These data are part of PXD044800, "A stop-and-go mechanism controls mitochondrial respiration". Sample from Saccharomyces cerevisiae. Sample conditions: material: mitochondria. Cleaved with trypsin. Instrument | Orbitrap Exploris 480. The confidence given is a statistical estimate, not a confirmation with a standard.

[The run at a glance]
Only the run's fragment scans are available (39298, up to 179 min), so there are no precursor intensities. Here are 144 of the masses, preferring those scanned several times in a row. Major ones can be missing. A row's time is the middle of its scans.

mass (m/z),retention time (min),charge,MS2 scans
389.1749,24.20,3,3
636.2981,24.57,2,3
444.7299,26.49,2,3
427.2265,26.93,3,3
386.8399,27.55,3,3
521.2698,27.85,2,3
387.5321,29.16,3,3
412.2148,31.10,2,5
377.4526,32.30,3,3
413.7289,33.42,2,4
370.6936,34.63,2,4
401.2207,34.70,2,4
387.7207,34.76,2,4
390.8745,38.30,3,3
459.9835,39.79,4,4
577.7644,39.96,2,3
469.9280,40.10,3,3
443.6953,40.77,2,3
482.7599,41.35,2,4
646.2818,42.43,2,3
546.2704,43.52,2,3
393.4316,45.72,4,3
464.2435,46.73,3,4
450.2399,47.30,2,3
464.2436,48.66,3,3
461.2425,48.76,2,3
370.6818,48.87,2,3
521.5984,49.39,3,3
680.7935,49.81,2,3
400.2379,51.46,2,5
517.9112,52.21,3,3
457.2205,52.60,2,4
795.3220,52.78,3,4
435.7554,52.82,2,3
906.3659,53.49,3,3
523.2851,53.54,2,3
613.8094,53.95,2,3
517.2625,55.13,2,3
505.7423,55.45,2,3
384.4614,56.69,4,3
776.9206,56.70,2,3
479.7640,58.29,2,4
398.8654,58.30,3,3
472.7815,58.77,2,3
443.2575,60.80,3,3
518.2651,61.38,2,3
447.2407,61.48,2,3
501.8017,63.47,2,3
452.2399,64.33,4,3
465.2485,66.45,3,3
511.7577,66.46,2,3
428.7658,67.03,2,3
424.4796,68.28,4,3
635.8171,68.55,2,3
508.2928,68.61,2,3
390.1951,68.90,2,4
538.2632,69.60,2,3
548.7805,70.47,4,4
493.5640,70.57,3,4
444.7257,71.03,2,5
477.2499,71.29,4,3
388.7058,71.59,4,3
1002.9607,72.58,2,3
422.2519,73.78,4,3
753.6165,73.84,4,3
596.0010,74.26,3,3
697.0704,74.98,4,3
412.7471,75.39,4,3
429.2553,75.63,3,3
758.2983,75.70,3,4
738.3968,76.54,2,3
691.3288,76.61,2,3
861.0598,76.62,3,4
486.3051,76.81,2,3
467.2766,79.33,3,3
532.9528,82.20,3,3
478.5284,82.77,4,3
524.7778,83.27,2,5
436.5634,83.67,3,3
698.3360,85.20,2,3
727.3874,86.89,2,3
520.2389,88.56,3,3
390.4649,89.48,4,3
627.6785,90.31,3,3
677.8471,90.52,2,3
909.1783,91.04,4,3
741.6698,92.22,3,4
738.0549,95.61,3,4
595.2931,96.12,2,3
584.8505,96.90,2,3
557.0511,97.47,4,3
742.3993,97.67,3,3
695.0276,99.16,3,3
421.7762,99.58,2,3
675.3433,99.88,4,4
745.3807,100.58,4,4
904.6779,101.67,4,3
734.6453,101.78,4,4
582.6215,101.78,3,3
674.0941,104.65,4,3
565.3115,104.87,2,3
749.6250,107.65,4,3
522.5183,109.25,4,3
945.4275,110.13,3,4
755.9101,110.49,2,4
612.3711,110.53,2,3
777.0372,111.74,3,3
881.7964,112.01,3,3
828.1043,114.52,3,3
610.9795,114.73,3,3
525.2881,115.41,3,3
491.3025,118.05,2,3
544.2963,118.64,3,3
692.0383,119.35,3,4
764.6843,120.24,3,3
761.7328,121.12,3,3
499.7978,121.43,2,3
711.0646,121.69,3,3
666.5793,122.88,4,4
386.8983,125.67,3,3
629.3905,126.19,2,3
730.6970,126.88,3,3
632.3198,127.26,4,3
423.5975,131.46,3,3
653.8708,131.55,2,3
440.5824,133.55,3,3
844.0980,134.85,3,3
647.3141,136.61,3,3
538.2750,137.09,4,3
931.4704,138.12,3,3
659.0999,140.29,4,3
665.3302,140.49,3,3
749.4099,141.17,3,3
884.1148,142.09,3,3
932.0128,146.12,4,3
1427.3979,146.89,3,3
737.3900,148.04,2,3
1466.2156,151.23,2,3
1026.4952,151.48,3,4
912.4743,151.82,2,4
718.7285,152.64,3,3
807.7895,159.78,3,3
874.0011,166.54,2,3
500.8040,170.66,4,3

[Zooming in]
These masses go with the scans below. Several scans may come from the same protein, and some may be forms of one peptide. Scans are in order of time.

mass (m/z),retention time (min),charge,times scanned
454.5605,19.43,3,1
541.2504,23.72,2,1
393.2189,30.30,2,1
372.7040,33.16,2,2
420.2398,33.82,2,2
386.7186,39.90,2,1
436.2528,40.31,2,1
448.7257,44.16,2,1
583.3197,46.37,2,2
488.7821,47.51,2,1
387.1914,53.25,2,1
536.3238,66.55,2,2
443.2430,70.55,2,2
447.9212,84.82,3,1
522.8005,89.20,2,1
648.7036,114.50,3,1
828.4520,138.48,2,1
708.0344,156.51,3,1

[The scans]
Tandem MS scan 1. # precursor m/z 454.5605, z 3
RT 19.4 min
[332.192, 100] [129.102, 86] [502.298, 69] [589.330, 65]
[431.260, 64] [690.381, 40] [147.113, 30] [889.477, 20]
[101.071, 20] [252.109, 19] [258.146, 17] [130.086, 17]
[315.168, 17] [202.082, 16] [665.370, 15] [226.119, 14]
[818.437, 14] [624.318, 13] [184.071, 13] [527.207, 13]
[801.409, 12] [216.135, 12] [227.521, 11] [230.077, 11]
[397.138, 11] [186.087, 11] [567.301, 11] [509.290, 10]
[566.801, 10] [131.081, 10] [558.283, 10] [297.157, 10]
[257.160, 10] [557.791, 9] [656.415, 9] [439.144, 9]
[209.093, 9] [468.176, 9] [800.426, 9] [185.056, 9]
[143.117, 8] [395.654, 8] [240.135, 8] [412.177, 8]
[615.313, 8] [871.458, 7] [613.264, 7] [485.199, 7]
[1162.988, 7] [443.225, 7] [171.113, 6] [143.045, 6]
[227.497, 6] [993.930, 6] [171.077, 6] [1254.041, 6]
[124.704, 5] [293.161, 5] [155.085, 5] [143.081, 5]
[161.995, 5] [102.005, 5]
Interpreted peaks: 147.113 = y1 +K | 332.192 = y3 +GQ | 431.260 = y4 +V | 216.135 = y4 2+ | 502.298 = y5 +A | 589.330 = y6 +S | 690.381 = y7 +T | 818.437 = y8 +Q | 889.477 = y9 +A | 509.290 = y10 2+ +K | 566.801 = y11 2+ +D | 624.318 = y12 2+ +D | 230.077 = b2 +ND | 129.102 = y1-H2O | 130.086 = y1-NH3 | 257.160 = y2-H2O | 258.146 = y2-NH3 | 315.168 = y3-NH3 | 800.426 = y8-H2O | 801.409 = y8-NH3 | 871.458 = y9-H2O | 557.791 = y11-H2O 2+ | 558.283 = y11-NH3 2+ | 615.313 = y12-H2O 2+ | 527.207 = b5-NH3 | 202.082 = a2 | 143.117 = AV-CO internal | 171.113 = AV internal | 186.087 = GQ internal | 443.225 = DKAQ internal | 101.071 = imm. Q | 567.301 = y11 2+ 13C
Peptide matches:
* NDDKAQTSAVGQK, probability 99%
From: Small ribosomal subunit protein uS10m (RSM10, Q03201)

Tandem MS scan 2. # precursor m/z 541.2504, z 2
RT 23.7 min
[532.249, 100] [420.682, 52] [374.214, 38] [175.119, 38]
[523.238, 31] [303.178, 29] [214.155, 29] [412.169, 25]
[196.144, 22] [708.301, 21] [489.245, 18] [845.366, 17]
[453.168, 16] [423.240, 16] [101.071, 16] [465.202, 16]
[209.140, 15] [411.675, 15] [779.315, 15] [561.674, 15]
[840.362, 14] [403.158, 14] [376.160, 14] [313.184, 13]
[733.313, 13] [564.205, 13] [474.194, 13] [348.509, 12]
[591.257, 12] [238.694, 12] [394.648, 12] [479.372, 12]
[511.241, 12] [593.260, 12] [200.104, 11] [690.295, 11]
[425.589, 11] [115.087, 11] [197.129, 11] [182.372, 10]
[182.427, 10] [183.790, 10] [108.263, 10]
Interpreted peaks: nothing assigned
Peptide matches: unidentified

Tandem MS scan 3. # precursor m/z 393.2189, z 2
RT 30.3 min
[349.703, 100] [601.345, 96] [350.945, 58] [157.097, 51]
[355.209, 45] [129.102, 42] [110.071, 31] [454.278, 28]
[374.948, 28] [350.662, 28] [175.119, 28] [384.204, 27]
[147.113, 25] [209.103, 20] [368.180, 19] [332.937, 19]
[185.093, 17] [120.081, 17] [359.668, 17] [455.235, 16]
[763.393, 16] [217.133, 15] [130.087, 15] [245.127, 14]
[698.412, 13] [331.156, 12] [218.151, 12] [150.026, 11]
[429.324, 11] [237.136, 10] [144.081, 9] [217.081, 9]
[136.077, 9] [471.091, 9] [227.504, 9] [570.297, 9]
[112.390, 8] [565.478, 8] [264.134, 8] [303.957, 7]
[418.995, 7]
Interpreted peaks: 147.113 = y1 +K | 218.151 = y2 +A | 355.209 = y3 +H | 454.278 = y4 +V | 601.345 = y5 +F | 349.703 = y6 2+ +P | 185.093 = b2 +SP | 129.102 = y1-H2O | 130.087 = y1-NH3 | 157.097 = a2 | 209.103 = HA internal | 217.133 = PF-CO internal | 237.136 = VH internal | 245.127 = PF internal | 384.204 = FVH internal | 110.071 = imm. H | 120.081 = imm. F
Peptide matches:
* SPFVHAK, probability 99%
From: Small ribosomal subunit protein uS10m (RSM10, Q03201)

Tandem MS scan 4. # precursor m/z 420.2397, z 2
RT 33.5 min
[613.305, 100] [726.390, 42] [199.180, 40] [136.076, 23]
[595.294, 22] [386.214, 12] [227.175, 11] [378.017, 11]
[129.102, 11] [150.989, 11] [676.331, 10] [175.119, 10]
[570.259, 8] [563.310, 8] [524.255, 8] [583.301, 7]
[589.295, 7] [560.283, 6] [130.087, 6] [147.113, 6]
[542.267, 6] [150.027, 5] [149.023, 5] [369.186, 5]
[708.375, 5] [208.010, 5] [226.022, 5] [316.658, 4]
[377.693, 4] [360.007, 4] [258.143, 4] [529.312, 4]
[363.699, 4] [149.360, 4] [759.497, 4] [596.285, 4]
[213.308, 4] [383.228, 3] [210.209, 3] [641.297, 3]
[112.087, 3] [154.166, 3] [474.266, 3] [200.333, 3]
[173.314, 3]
Interpreted peaks: 175.119 = y1 +R | 386.214 = y3 +PN | 542.267 = y5 +SS(-18.01) | 613.305 = y6 +A | 726.390 = y7 +L | 363.699 = y7 2+ | 227.175 = b2 +IL | 369.186 = y3-NH3 | 524.255 = y5-H2O | 595.294 = y6-H2O | 596.285 = y6-NH3 | 708.375 = y7-H2O | 199.180 = a2 | 112.087 = imm. R-NH3
Peptide matches:
* ILASS(-18.01)PNR, probability 45%
* ILAS(-18.01)SPNR, probability 40%
From: Prohibitin-2 (PHB2, P50085)

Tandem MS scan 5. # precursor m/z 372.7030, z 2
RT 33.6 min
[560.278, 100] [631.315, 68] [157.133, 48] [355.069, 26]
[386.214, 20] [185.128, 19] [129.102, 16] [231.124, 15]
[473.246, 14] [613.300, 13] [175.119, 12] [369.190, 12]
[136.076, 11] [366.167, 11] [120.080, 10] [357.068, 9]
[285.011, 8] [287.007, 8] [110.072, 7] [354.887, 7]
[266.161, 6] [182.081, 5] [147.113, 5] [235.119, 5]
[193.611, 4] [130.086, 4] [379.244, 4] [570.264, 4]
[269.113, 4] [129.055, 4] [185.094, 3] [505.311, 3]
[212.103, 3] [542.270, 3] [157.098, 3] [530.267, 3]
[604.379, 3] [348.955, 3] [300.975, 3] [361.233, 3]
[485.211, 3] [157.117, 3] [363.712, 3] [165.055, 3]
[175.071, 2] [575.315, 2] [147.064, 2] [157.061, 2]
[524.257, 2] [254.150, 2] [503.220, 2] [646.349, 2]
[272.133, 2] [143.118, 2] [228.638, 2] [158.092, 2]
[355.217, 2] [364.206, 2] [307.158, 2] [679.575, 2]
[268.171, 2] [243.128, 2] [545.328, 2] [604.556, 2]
Interpreted peaks: 175.119 = y1 +R | 386.214 = y3 +PN | 473.246 = y4 +S | 560.278 = y5 +S | 631.315 = y6 +A | 185.128 = b2 +LA | 158.092 = y1-NH3 | 272.133 = y2-NH3 | 369.190 = y3-NH3 | 542.270 = y5-H2O | 613.300 = y6-H2O | 307.158 = y6-H2O 2+ | 254.150 = b3-H2O | 157.133 = a2 | 157.061 = SS-H2O internal | 175.071 = SS internal | 212.103 = PN internal
Peptide matches:
* LASSPNR, probability 99%
From: Prohibitin-2 (PHB2, P50085)

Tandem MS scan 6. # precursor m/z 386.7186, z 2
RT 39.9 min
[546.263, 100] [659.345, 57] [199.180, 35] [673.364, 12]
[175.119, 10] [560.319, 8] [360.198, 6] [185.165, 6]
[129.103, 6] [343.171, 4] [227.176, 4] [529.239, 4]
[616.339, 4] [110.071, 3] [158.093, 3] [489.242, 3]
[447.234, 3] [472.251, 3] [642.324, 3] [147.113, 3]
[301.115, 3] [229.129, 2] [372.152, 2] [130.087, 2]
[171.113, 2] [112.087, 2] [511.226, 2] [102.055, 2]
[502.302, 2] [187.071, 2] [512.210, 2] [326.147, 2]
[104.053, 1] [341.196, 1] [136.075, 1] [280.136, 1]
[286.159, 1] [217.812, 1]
Interpreted peaks: 175.119 = y1 +R | 360.198 = y3 +NA | 489.242 = y4 +E | 546.263 = y5 +G | 659.345 = y6 +L | 227.176 = b2 +IL | 158.093 = y1-NH3 | 229.129 = y2-NH3 | 343.171 = y3-NH3 | 529.239 = y5-NH3 | 642.324 = y6-NH3 | 199.180 = a2 | 171.113 = LG internal | 187.071 = GE internal | 301.115 = GEN internal | 372.152 = GENA internal | 102.055 = imm. E | 112.087 = imm. R-NH3
Peptide matches:
* ILGENAR, probability 99%
From: Enoyl-[acyl-carrier-protein] reductase, mitochondrial (ETR1, P38071)

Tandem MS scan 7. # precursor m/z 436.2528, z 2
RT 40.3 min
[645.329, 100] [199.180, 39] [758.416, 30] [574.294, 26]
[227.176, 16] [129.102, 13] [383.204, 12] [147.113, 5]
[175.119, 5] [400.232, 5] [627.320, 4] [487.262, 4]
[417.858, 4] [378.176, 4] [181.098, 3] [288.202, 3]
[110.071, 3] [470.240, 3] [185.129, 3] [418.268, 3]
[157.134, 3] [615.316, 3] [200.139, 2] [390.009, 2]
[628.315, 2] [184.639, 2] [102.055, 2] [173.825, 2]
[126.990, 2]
Interpreted peaks: 400.232 = y3 +PNR(+14.02) | 487.262 = y4 +S | 574.294 = y5 +S | 645.329 = y6 +A | 758.416 = y7 +L | 227.176 = b2 +IL | 383.204 = y3-NH3 | 470.240 = y4-NH3 | 627.320 = y6-H2O | 199.180 = a2 | 157.134 = LA-CO internal | 185.129 = LA internal
Peptide matches:
* ILASSPNR(+14.02), probability 30%
From: Prohibitin-2 (PHB2, P50085), if the peptide is right

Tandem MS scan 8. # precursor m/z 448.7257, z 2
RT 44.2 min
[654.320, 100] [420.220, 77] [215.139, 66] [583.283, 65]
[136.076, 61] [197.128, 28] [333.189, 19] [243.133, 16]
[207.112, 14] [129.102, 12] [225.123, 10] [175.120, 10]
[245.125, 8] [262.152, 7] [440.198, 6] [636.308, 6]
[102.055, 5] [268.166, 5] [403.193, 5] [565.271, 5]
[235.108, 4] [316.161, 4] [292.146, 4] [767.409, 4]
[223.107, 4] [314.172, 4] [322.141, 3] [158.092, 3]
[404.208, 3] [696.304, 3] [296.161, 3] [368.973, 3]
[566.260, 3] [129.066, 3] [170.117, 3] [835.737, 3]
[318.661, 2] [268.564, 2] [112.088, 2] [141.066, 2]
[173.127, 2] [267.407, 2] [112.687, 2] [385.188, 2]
Interpreted peaks: 175.120 = y1 +R | 262.152 = y2 +S | 333.189 = y3 +A | 420.220 = y4 +S | 583.283 = y5 +Y | 292.146 = y5 2+ | 654.320 = y6 +A | 767.409 = y7 +L | 243.133 = b2 +EL | 314.172 = b3 +A | 158.092 = y1-NH3 | 245.125 = y2-NH3 | 316.161 = y3-NH3 | 403.193 = y4-NH3 | 565.271 = y5-H2O | 566.260 = y5-NH3 | 636.308 = y6-H2O | 318.661 = y6-H2O 2+ | 225.123 = b2-H2O | 296.161 = b3-H2O | 102.055 = a1 | 215.139 = a2 | 207.112 = AY-CO internal | 235.108 = AY internal | 322.141 = AYS internal | 112.088 = imm. R-NH3 | 136.076 = imm. Y
Peptide matches:
* ELAYSASR, probability 99%
From: Large ribosomal subunit protein uL29m (MRPL4, P36517)

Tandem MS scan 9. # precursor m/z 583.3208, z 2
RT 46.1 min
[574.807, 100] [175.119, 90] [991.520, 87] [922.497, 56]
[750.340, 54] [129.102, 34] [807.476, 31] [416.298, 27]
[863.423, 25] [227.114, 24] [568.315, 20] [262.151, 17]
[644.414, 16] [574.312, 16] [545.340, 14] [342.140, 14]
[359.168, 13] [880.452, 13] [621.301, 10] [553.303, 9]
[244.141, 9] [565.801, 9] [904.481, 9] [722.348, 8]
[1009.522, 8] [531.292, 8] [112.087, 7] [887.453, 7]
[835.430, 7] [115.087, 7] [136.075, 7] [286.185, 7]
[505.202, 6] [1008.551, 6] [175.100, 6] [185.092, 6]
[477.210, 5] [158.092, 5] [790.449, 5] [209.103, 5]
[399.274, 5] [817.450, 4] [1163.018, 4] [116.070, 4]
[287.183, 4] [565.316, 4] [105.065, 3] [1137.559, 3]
Interpreted peaks: 175.119 = y1 +R | 416.298 = y3 +LK | 545.340 = y4 +E | 644.414 = y5 +V | 807.476 = y6 +Y | 922.497 = y7 +D | 244.141 = b2 +SR | 359.168 = b3 +D | 621.301 = b5 +YV | 750.340 = b6 +E | 863.423 = b7 +L | 991.520 = b8 +K | 158.092 = y1-NH3 | 286.185 = y2-NH3 | 399.274 = y3-NH3 | 790.449 = y6-NH3 | 904.481 = y7-H2O | 531.292 = y8-NH3 2+ | 227.114 = b2-NH3 | 342.140 = b3-NH3 | 505.202 = b4-NH3 | 722.348 = a6 | 835.430 = a7 | 574.312 = p-H2O 2+ | 574.807 = p-NH3 2+ | 112.087 = imm. R-NH3 | 136.075 = imm. Y
Peptide matches:
* SRDYVELKR, probability 99%
From: Prohibitin-2 (PHB2, P50085)

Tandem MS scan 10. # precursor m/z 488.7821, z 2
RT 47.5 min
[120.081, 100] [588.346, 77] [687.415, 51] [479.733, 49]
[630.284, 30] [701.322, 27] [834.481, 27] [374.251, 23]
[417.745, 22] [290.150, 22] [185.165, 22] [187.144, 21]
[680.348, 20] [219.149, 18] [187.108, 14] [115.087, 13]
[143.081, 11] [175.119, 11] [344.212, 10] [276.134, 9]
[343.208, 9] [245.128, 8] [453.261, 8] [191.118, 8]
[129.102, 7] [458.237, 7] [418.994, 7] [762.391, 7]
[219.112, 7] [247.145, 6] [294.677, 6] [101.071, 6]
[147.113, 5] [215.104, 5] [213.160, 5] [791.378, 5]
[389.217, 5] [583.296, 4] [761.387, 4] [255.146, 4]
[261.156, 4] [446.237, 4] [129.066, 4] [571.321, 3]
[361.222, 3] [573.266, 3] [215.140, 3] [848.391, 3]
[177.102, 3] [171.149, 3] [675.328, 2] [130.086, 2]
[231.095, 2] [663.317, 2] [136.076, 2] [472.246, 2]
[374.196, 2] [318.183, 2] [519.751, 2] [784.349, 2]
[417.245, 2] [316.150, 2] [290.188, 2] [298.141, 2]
Interpreted peaks: 175.119 = y1 +R | 374.251 = y3 +KA | 588.346 = y5 +VD | 294.677 = y5 2+ | 687.415 = y6 +V | 344.212 = y6 2+ | 834.481 = y7 +F | 417.745 = y7 2+ | 453.261 = y8 2+ +A | 143.081 = b2 +AA | 290.150 = b3 +F | 389.217 = b4 +V | 472.246 = y4-NH3 | 571.321 = y5-NH3 | 115.087 = a2 | 361.222 = a4 | 187.108 = VD-CO internal | 191.118 = AF-CO internal | 215.104 = VD internal | 219.112 = AF internal | 219.149 = FV-CO internal | 247.145 = FV internal | 318.183 = AFV internal | 120.081 = imm. F
Peptide matches:
* AAFVVDKAR, probability 99%
From: Prohibitin-2 (PHB2, P50085)

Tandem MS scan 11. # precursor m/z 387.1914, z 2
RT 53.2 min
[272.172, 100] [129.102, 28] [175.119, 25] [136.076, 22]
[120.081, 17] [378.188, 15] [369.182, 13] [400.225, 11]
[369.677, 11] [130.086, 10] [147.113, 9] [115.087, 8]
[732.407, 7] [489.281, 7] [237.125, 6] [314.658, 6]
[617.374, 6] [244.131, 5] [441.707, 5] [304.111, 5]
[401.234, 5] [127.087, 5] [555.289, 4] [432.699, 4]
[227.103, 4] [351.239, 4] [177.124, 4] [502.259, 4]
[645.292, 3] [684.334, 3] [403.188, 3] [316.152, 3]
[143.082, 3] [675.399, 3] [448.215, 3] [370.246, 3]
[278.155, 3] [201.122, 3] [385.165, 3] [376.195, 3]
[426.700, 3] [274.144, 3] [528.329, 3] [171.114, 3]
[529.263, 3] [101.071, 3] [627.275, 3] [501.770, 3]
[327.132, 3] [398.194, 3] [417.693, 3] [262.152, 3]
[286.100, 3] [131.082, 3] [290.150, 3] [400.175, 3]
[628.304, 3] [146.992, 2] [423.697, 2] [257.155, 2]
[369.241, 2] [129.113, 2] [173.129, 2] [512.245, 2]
Compared with scan 10, this peptide measures about 203.18 Da lighter. The peaks in common include scan 10's b2 and b3. Shifted by that mass, divided by the ion's charge: that scan's y5 to 385.165 (y3 here), y7 2+ to 316.152 (y5 2+ here).
Interpreted peaks: 147.113 = y1 +K | 286.100 = y2 +D(+23.96) | 385.165 = y3 +V | 316.152 = y5 2+ +FV | 143.082 = b2 +AA | 290.150 = b3 +F | 627.275 = b6 +VVD(+23.96) | 129.102 = y1-H2O | 130.086 = y1-NH3 | 684.334 = y6-H2O | 115.087 = a2 | 262.152 = a3 | 378.188 = p-H2O 2+ | 120.081 = imm. F
Peptide matches:
* AAFVVDK and an aluminium ion in place of three protons (+23.958 Da), position not fixed by the fragments, probability 65%
From: Prohibitin-2 (PHB2, P50085), if the peptide is right

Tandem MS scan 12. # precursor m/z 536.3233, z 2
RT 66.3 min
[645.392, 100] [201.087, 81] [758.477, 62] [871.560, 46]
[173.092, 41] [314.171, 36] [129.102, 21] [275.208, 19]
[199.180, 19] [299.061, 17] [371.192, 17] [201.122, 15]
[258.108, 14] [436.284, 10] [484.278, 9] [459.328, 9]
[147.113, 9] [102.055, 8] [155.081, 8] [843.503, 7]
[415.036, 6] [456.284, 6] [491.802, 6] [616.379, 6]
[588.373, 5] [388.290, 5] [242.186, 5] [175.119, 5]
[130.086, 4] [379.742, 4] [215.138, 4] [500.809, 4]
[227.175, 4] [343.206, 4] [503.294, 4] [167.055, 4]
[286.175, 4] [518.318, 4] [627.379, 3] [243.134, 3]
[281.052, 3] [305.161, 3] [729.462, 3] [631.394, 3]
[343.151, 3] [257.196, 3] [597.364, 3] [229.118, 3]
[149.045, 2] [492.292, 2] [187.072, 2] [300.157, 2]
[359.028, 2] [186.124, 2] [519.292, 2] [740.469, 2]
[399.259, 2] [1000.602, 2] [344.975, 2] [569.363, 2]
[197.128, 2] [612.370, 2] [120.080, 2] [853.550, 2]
Interpreted peaks: 147.113 = y1 +K | 275.208 = y2 +K | 388.290 = y3 +I | 459.328 = y4 +A | 588.373 = y5 +E | 645.392 = y6 +G | 758.477 = y7 +I | 379.742 = y7 2+ | 871.560 = y8 +L | 436.284 = y8 2+ | 1000.602 = y9 +E | 500.809 = y9 2+ | 201.087 = b2 +AE | 314.171 = b3 +L | 484.278 = b5 +IG | 129.102 = y1-H2O | 130.086 = y1-NH3 | 257.196 = y2-H2O | 627.379 = y6-H2O | 740.469 = y7-H2O | 853.550 = y8-H2O | 491.802 = y9-H2O 2+ | 492.292 = y9-NH3 2+ | 173.092 = a2 | 286.175 = a3 | 456.284 = a5 | 187.072 = GE internal | 199.180 = LI-CO internal | 215.138 = EL-CO internal | 227.175 = LI internal | 242.186 = IK internal | 243.134 = EL internal | 258.108 = GEA internal | 300.157 = IGE internal | 371.192 = IGEA internal | 102.055 = imm. E
Peptide matches:
* AELIGEAIKK, probability 99%
From: Prohibitin-2 (PHB2, P50085)

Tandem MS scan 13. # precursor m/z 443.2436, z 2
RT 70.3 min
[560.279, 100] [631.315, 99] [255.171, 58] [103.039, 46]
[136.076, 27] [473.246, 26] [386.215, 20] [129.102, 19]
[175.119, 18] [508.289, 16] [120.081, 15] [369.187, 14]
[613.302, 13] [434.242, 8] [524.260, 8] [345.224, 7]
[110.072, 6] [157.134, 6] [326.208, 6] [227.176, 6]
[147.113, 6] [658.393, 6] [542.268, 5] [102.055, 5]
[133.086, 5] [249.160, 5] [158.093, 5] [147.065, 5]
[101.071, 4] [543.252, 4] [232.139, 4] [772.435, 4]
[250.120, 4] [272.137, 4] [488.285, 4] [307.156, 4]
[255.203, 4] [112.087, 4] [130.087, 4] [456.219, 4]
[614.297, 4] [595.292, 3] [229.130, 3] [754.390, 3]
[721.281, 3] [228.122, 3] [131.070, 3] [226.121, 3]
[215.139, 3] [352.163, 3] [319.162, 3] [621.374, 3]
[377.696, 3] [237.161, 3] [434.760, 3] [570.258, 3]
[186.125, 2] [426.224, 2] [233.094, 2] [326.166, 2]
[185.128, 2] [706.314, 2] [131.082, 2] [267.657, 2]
Compared with scan 5, the neutral mass is about 141.08 Da heavier. Recurring here: that scan's y1, y3, y4, y5 and y6. Shifted by that mass: that scan's b2 to 326.208 (b3 here).
Interpreted peaks: 175.119 = y1 +R | 386.215 = y3 +PN | 473.246 = y4 +S | 560.279 = y5 +S | 631.315 = y6 +A | 255.171 = b2 +(+27.99)-IL | 326.208 = b3 +A | 158.093 = y1-NH3 | 272.137 = y2-NH3 | 369.187 = y3-NH3 | 456.219 = y4-NH3 | 228.122 = y4-H2O 2+ | 542.268 = y5-H2O | 543.252 = y5-NH3 | 613.302 = y6-H2O | 307.156 = y6-H2O 2+ | 237.161 = b2-H2O | 227.176 = a2 | 434.242 = p-H2O 2+ | 157.134 = LA-CO internal | 185.128 = LA internal | 112.087 = imm. R-NH3
Peptide matches:
* (+27.99)-ILASSPNR, probability 80%
From: Prohibitin-2 (PHB2, P50085), if the peptide is right

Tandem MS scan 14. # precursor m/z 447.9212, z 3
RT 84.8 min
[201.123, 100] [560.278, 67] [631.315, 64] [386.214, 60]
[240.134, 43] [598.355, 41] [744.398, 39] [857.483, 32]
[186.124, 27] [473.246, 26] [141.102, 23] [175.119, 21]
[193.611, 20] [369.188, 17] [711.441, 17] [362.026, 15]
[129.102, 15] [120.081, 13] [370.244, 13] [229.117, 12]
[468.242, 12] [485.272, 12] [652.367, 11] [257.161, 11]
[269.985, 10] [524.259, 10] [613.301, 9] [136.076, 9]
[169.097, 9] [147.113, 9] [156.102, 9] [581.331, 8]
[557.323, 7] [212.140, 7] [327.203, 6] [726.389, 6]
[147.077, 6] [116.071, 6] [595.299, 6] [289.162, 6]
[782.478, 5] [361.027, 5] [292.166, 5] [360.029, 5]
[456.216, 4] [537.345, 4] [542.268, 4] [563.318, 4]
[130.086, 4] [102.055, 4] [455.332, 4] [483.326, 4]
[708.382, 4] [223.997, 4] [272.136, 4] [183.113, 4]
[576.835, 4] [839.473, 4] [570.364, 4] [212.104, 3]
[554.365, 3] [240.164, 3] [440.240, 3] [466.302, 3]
Against scan 5, the neutral mass is about 597.35 Da heavier. The peaks in common include that scan's y1, y3, y4, y5 and y6. Moved by the same mass: that scan's b2 to 782.478 (b7 here).
Interpreted peaks: 175.119 = y1 +R | 289.162 = y2 +N | 386.214 = y3 +P | 193.611 = y3 2+ | 473.246 = y4 +S | 560.278 = y5 +S | 631.315 = y6 +A | 744.398 = y7 +L | 857.483 = y8 +I | 557.323 = y10 2+ +AK(+57.02) | 229.117 = b2 +DI | 485.272 = b4 +AK(+57.02) | 598.355 = b5 +I | 711.441 = b6 +L | 782.478 = b7 +A | 272.136 = y2-NH3 | 369.188 = y3-NH3 | 456.216 = y4-NH3 | 542.268 = y5-H2O | 613.301 = y6-H2O | 726.389 = y7-H2O | 839.473 = y8-H2O | 468.242 = b4-NH3 | 581.331 = b5-NH3 | 201.123 = a2 | 570.364 = a5 | 212.104 = PN internal | 257.161 = AK(+57.02) internal | 370.244 = IAK(+57.02) internal | 483.326 = IAK(+57.02)I internal
Peptide matches:
* DIAK(+57.02)ILASSPNR, probability 75%
From: Prohibitin-2 (PHB2, P50085), if the peptide is right

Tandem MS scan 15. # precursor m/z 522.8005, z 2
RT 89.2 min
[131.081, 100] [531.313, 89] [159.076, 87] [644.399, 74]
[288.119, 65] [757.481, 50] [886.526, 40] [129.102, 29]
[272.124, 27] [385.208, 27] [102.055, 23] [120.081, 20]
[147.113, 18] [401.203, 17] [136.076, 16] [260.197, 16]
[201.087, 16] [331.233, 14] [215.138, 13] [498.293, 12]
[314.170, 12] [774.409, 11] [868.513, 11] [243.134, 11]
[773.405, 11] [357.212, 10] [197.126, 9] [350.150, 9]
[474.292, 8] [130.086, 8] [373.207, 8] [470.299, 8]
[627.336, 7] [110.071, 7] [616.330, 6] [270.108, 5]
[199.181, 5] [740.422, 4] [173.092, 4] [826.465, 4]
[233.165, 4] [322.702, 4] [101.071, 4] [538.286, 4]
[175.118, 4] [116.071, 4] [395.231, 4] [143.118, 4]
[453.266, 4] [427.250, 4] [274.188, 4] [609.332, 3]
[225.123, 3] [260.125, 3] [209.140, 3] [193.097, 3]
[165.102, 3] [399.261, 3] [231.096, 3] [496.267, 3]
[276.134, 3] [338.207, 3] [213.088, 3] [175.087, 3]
Interpreted peaks: 147.113 = y1 +K | 260.197 = y2 +I | 331.233 = y3 +A | 474.292 = y4 +E(+14.02) | 531.313 = y5 +G | 644.399 = y6 +I | 322.702 = y6 2+ | 757.481 = y7 +L | 886.526 = y8 +E | 159.076 = b2 +SA | 288.119 = b3 +E | 401.203 = b4 +L | 129.102 = y1-H2O | 130.086 = y1-NH3 | 868.513 = y8-H2O | 270.108 = b3-H2O | 131.081 = a2 | 260.125 = a3 | 373.207 = a4 | 173.092 = AE-CO internal | 201.087 = AE internal | 215.138 = EL-CO internal | 225.123 = EL-H2O internal | 243.134 = EL internal | 272.124 = GE(+14.02)A internal | 314.170 = AEL internal | 385.208 = IGE(+14.02)A internal | 102.055 = imm. E
Peptide matches:
* SAELIGE(+14.02)AIK, probability 90%
From: Prohibitin-2 (PHB2, P50085)

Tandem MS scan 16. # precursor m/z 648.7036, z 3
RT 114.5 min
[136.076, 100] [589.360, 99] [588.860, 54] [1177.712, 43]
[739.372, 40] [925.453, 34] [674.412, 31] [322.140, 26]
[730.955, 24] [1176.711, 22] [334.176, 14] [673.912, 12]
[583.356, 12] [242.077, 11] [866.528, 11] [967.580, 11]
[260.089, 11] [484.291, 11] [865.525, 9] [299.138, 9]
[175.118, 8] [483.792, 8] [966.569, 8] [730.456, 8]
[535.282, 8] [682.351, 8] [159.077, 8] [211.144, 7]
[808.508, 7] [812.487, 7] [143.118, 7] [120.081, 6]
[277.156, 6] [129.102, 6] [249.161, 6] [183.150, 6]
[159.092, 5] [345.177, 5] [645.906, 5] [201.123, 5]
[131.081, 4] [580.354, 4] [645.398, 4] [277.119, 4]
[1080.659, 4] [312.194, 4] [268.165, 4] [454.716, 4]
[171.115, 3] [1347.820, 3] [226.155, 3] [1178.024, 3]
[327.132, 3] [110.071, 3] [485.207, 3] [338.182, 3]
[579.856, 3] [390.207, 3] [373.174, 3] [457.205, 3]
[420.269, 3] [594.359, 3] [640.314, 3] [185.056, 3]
Interpreted peaks: 175.118 = y1 +R | 583.356 = y5 | 808.508 = y7 +PK | 865.525 = y8 +G | 966.569 = y9 +T | 483.792 = y9 2+ | 1176.711 = y11 +PL | 588.860 = y11 2+ | 645.398 = y12 2+ +I | 673.912 = y13 2+ +G | 730.456 = y14 2+ +L | 159.077 = b2 +TG | 322.140 = b3 +Y | 485.207 = b4 +Y | 579.856 = y11-H2O 2+ | 580.354 = y11-NH3 2+ | 131.081 = a2 | 268.165 = GIP internal | 312.194 = PLT internal | 334.176 = YLG internal | 594.359 = PLTGPK internal | 136.076 = imm. Y
Peptide matches:
* TGYYLGIPLTGPKPLPTR, probability 99%
From: Small ribosomal subunit protein uS10m (RSM10, Q03201)
Probably co-isolated: DSGLWGFSTATR [z=2] - 260.089 = b3 | 373.174 = b4 | 535.282 = y5 | 682.351 = y6 | 739.372 = y7 | 925.453 = y8

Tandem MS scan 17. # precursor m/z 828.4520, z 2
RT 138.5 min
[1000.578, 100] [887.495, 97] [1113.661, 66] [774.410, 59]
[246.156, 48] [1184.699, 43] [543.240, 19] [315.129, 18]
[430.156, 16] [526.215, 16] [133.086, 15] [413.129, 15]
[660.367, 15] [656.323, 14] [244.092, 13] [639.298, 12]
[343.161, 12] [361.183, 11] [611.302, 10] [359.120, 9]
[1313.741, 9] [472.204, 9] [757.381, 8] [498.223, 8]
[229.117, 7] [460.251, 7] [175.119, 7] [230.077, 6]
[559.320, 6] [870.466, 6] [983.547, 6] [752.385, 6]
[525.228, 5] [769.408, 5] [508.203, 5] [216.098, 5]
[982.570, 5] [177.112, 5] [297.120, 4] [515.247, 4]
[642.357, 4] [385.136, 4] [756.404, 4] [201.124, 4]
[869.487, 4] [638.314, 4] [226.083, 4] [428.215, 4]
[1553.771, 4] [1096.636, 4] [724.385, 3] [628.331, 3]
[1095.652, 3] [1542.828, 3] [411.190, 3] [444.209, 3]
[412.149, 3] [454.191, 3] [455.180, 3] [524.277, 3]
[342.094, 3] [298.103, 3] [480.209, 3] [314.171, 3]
Interpreted peaks: 175.119 = y1 +R | 246.156 = y2 +A | 361.183 = y3 +D | 460.251 = y4 +V | 559.320 = y5 +V | 660.367 = y6 +T | 774.410 = y7 +N | 887.495 = y8 +L | 1000.578 = y9 +L | 1113.661 = y10 +L | 1184.699 = y11 +A | 1313.741 = y12 +E | 229.117 = b2 +LD | 343.161 = b3 +N | 472.204 = b4 +E | 543.240 = b5 +A | 656.323 = b6 +L | 769.408 = b7 +L | 642.357 = y6-H2O | 756.404 = y7-H2O | 757.381 = y7-NH3 | 869.487 = y8-H2O | 870.466 = y8-NH3 | 982.570 = y9-H2O | 983.547 = y9-NH3 | 1095.652 = y10-H2O | 1096.636 = y10-NH3 | 454.191 = b4-H2O | 455.180 = b4-NH3 | 525.228 = b5-H2O | 526.215 = b5-NH3 | 638.314 = b6-H2O | 639.298 = b6-NH3 | 752.385 = b7-NH3 | 201.124 = a2 | 444.209 = a4 | 515.247 = a5 | 628.331 = a6 | 216.098 = NT internal | 226.083 = NE-H2O internal | 230.077 = DN internal | 244.092 = NE internal | 297.120 = NEA-H2O internal | 314.171 = EAL internal | 315.129 = NEA internal | 359.120 = DNE internal | 428.215 = NEAL internal | 430.156 = DNEA internal
Peptide matches:
* LDNEALLLNTVVDAR, probability 99%
From: Prohibitin-2 (PHB2, P50085)

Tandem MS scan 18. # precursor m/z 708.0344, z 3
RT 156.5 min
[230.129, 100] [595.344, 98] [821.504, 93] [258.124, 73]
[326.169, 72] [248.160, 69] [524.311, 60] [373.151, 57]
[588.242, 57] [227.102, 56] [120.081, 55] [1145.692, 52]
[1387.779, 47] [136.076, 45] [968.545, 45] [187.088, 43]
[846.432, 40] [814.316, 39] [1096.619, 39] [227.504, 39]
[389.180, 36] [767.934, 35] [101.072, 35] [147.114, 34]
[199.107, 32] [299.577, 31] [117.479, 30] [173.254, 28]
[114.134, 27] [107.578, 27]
Interpreted peaks: 147.114 = y1 +K | 248.160 = y2 +T | 524.311 = y4 +YI | 595.344 = y5 +A | 821.504 = y7 +LI | 968.545 = y8 +M(+15.99) | 1096.619 = y9 +Q | 767.934 = y13 2+ | 258.124 = b2 +AW | 373.151 = b3 +D | 588.242 = b5 +TN | 1145.692 = y10-CH4SO | 230.129 = a2 | 199.107 = PE-CO internal | 227.102 = PE internal | 326.169 = PEV internal | 101.072 = imm. Q | 136.076 = imm. Y
Peptide matches:
* AWDTNPEVLQM(+15.99)LIAYITK, probability 99%
From: Small ribosomal subunit protein uS10m (RSM10, Q03201)

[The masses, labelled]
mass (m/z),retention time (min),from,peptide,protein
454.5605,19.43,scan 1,NDDKAQTSAVGQK,RSM10
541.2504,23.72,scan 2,unlabelled,-
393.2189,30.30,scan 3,SPFVHAK,RSM10
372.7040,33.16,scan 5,LASSPNR,PHB2
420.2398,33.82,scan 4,ILASS(-18.01)PNR (site uncertain),PHB2
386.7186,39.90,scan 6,ILGENAR,ETR1
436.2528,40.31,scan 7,ILASSPNR(+14.02) (only a guess),"PHB2, if the peptide is right"
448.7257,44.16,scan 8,ELAYSASR,MRPL4
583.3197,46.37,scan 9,SRDYVELKR,PHB2
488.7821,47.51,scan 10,AAFVVDKAR,PHB2
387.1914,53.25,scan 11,"AAFVVDK plus an aluminium ion in place of three protons (+23.958 Da), site not determined (uncertain)","PHB2, if the peptide is right"
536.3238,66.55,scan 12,AELIGEAIKK,PHB2
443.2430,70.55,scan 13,(+27.99)-ILASSPNR (uncertain),"PHB2, if the peptide is right"
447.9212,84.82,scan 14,DIAK(+57.02)ILASSPNR (uncertain),"PHB2, if the peptide is right"
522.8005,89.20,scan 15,SAELIGE(+14.02)AIK,PHB2
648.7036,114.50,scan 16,TGYYLGIPLTGPKPLPTR,RSM10
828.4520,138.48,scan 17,LDNEALLLNTVVDAR,PHB2
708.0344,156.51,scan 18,AWDTNPEVLQM(+15.99)LIAYITK,RSM10

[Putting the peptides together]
- Scans 1, 3, 16 and 18: 4 peptides of Small ribosomal subunit protein uS10m (RSM10, Q03201). These scans cover residues 65-82, 91-97, 113-130 and 174-186 of its 203 residues.
- Scans 4, 5, 9, 10, 12, 15 and 17: 7 peptides of Prohibitin-2 (PHB2, P50085). These scans cover residues 227-235, 251-270, 280-287 and 290-304 of its 310 residues. Scans 7, 11, 13 and 14 may belong here too.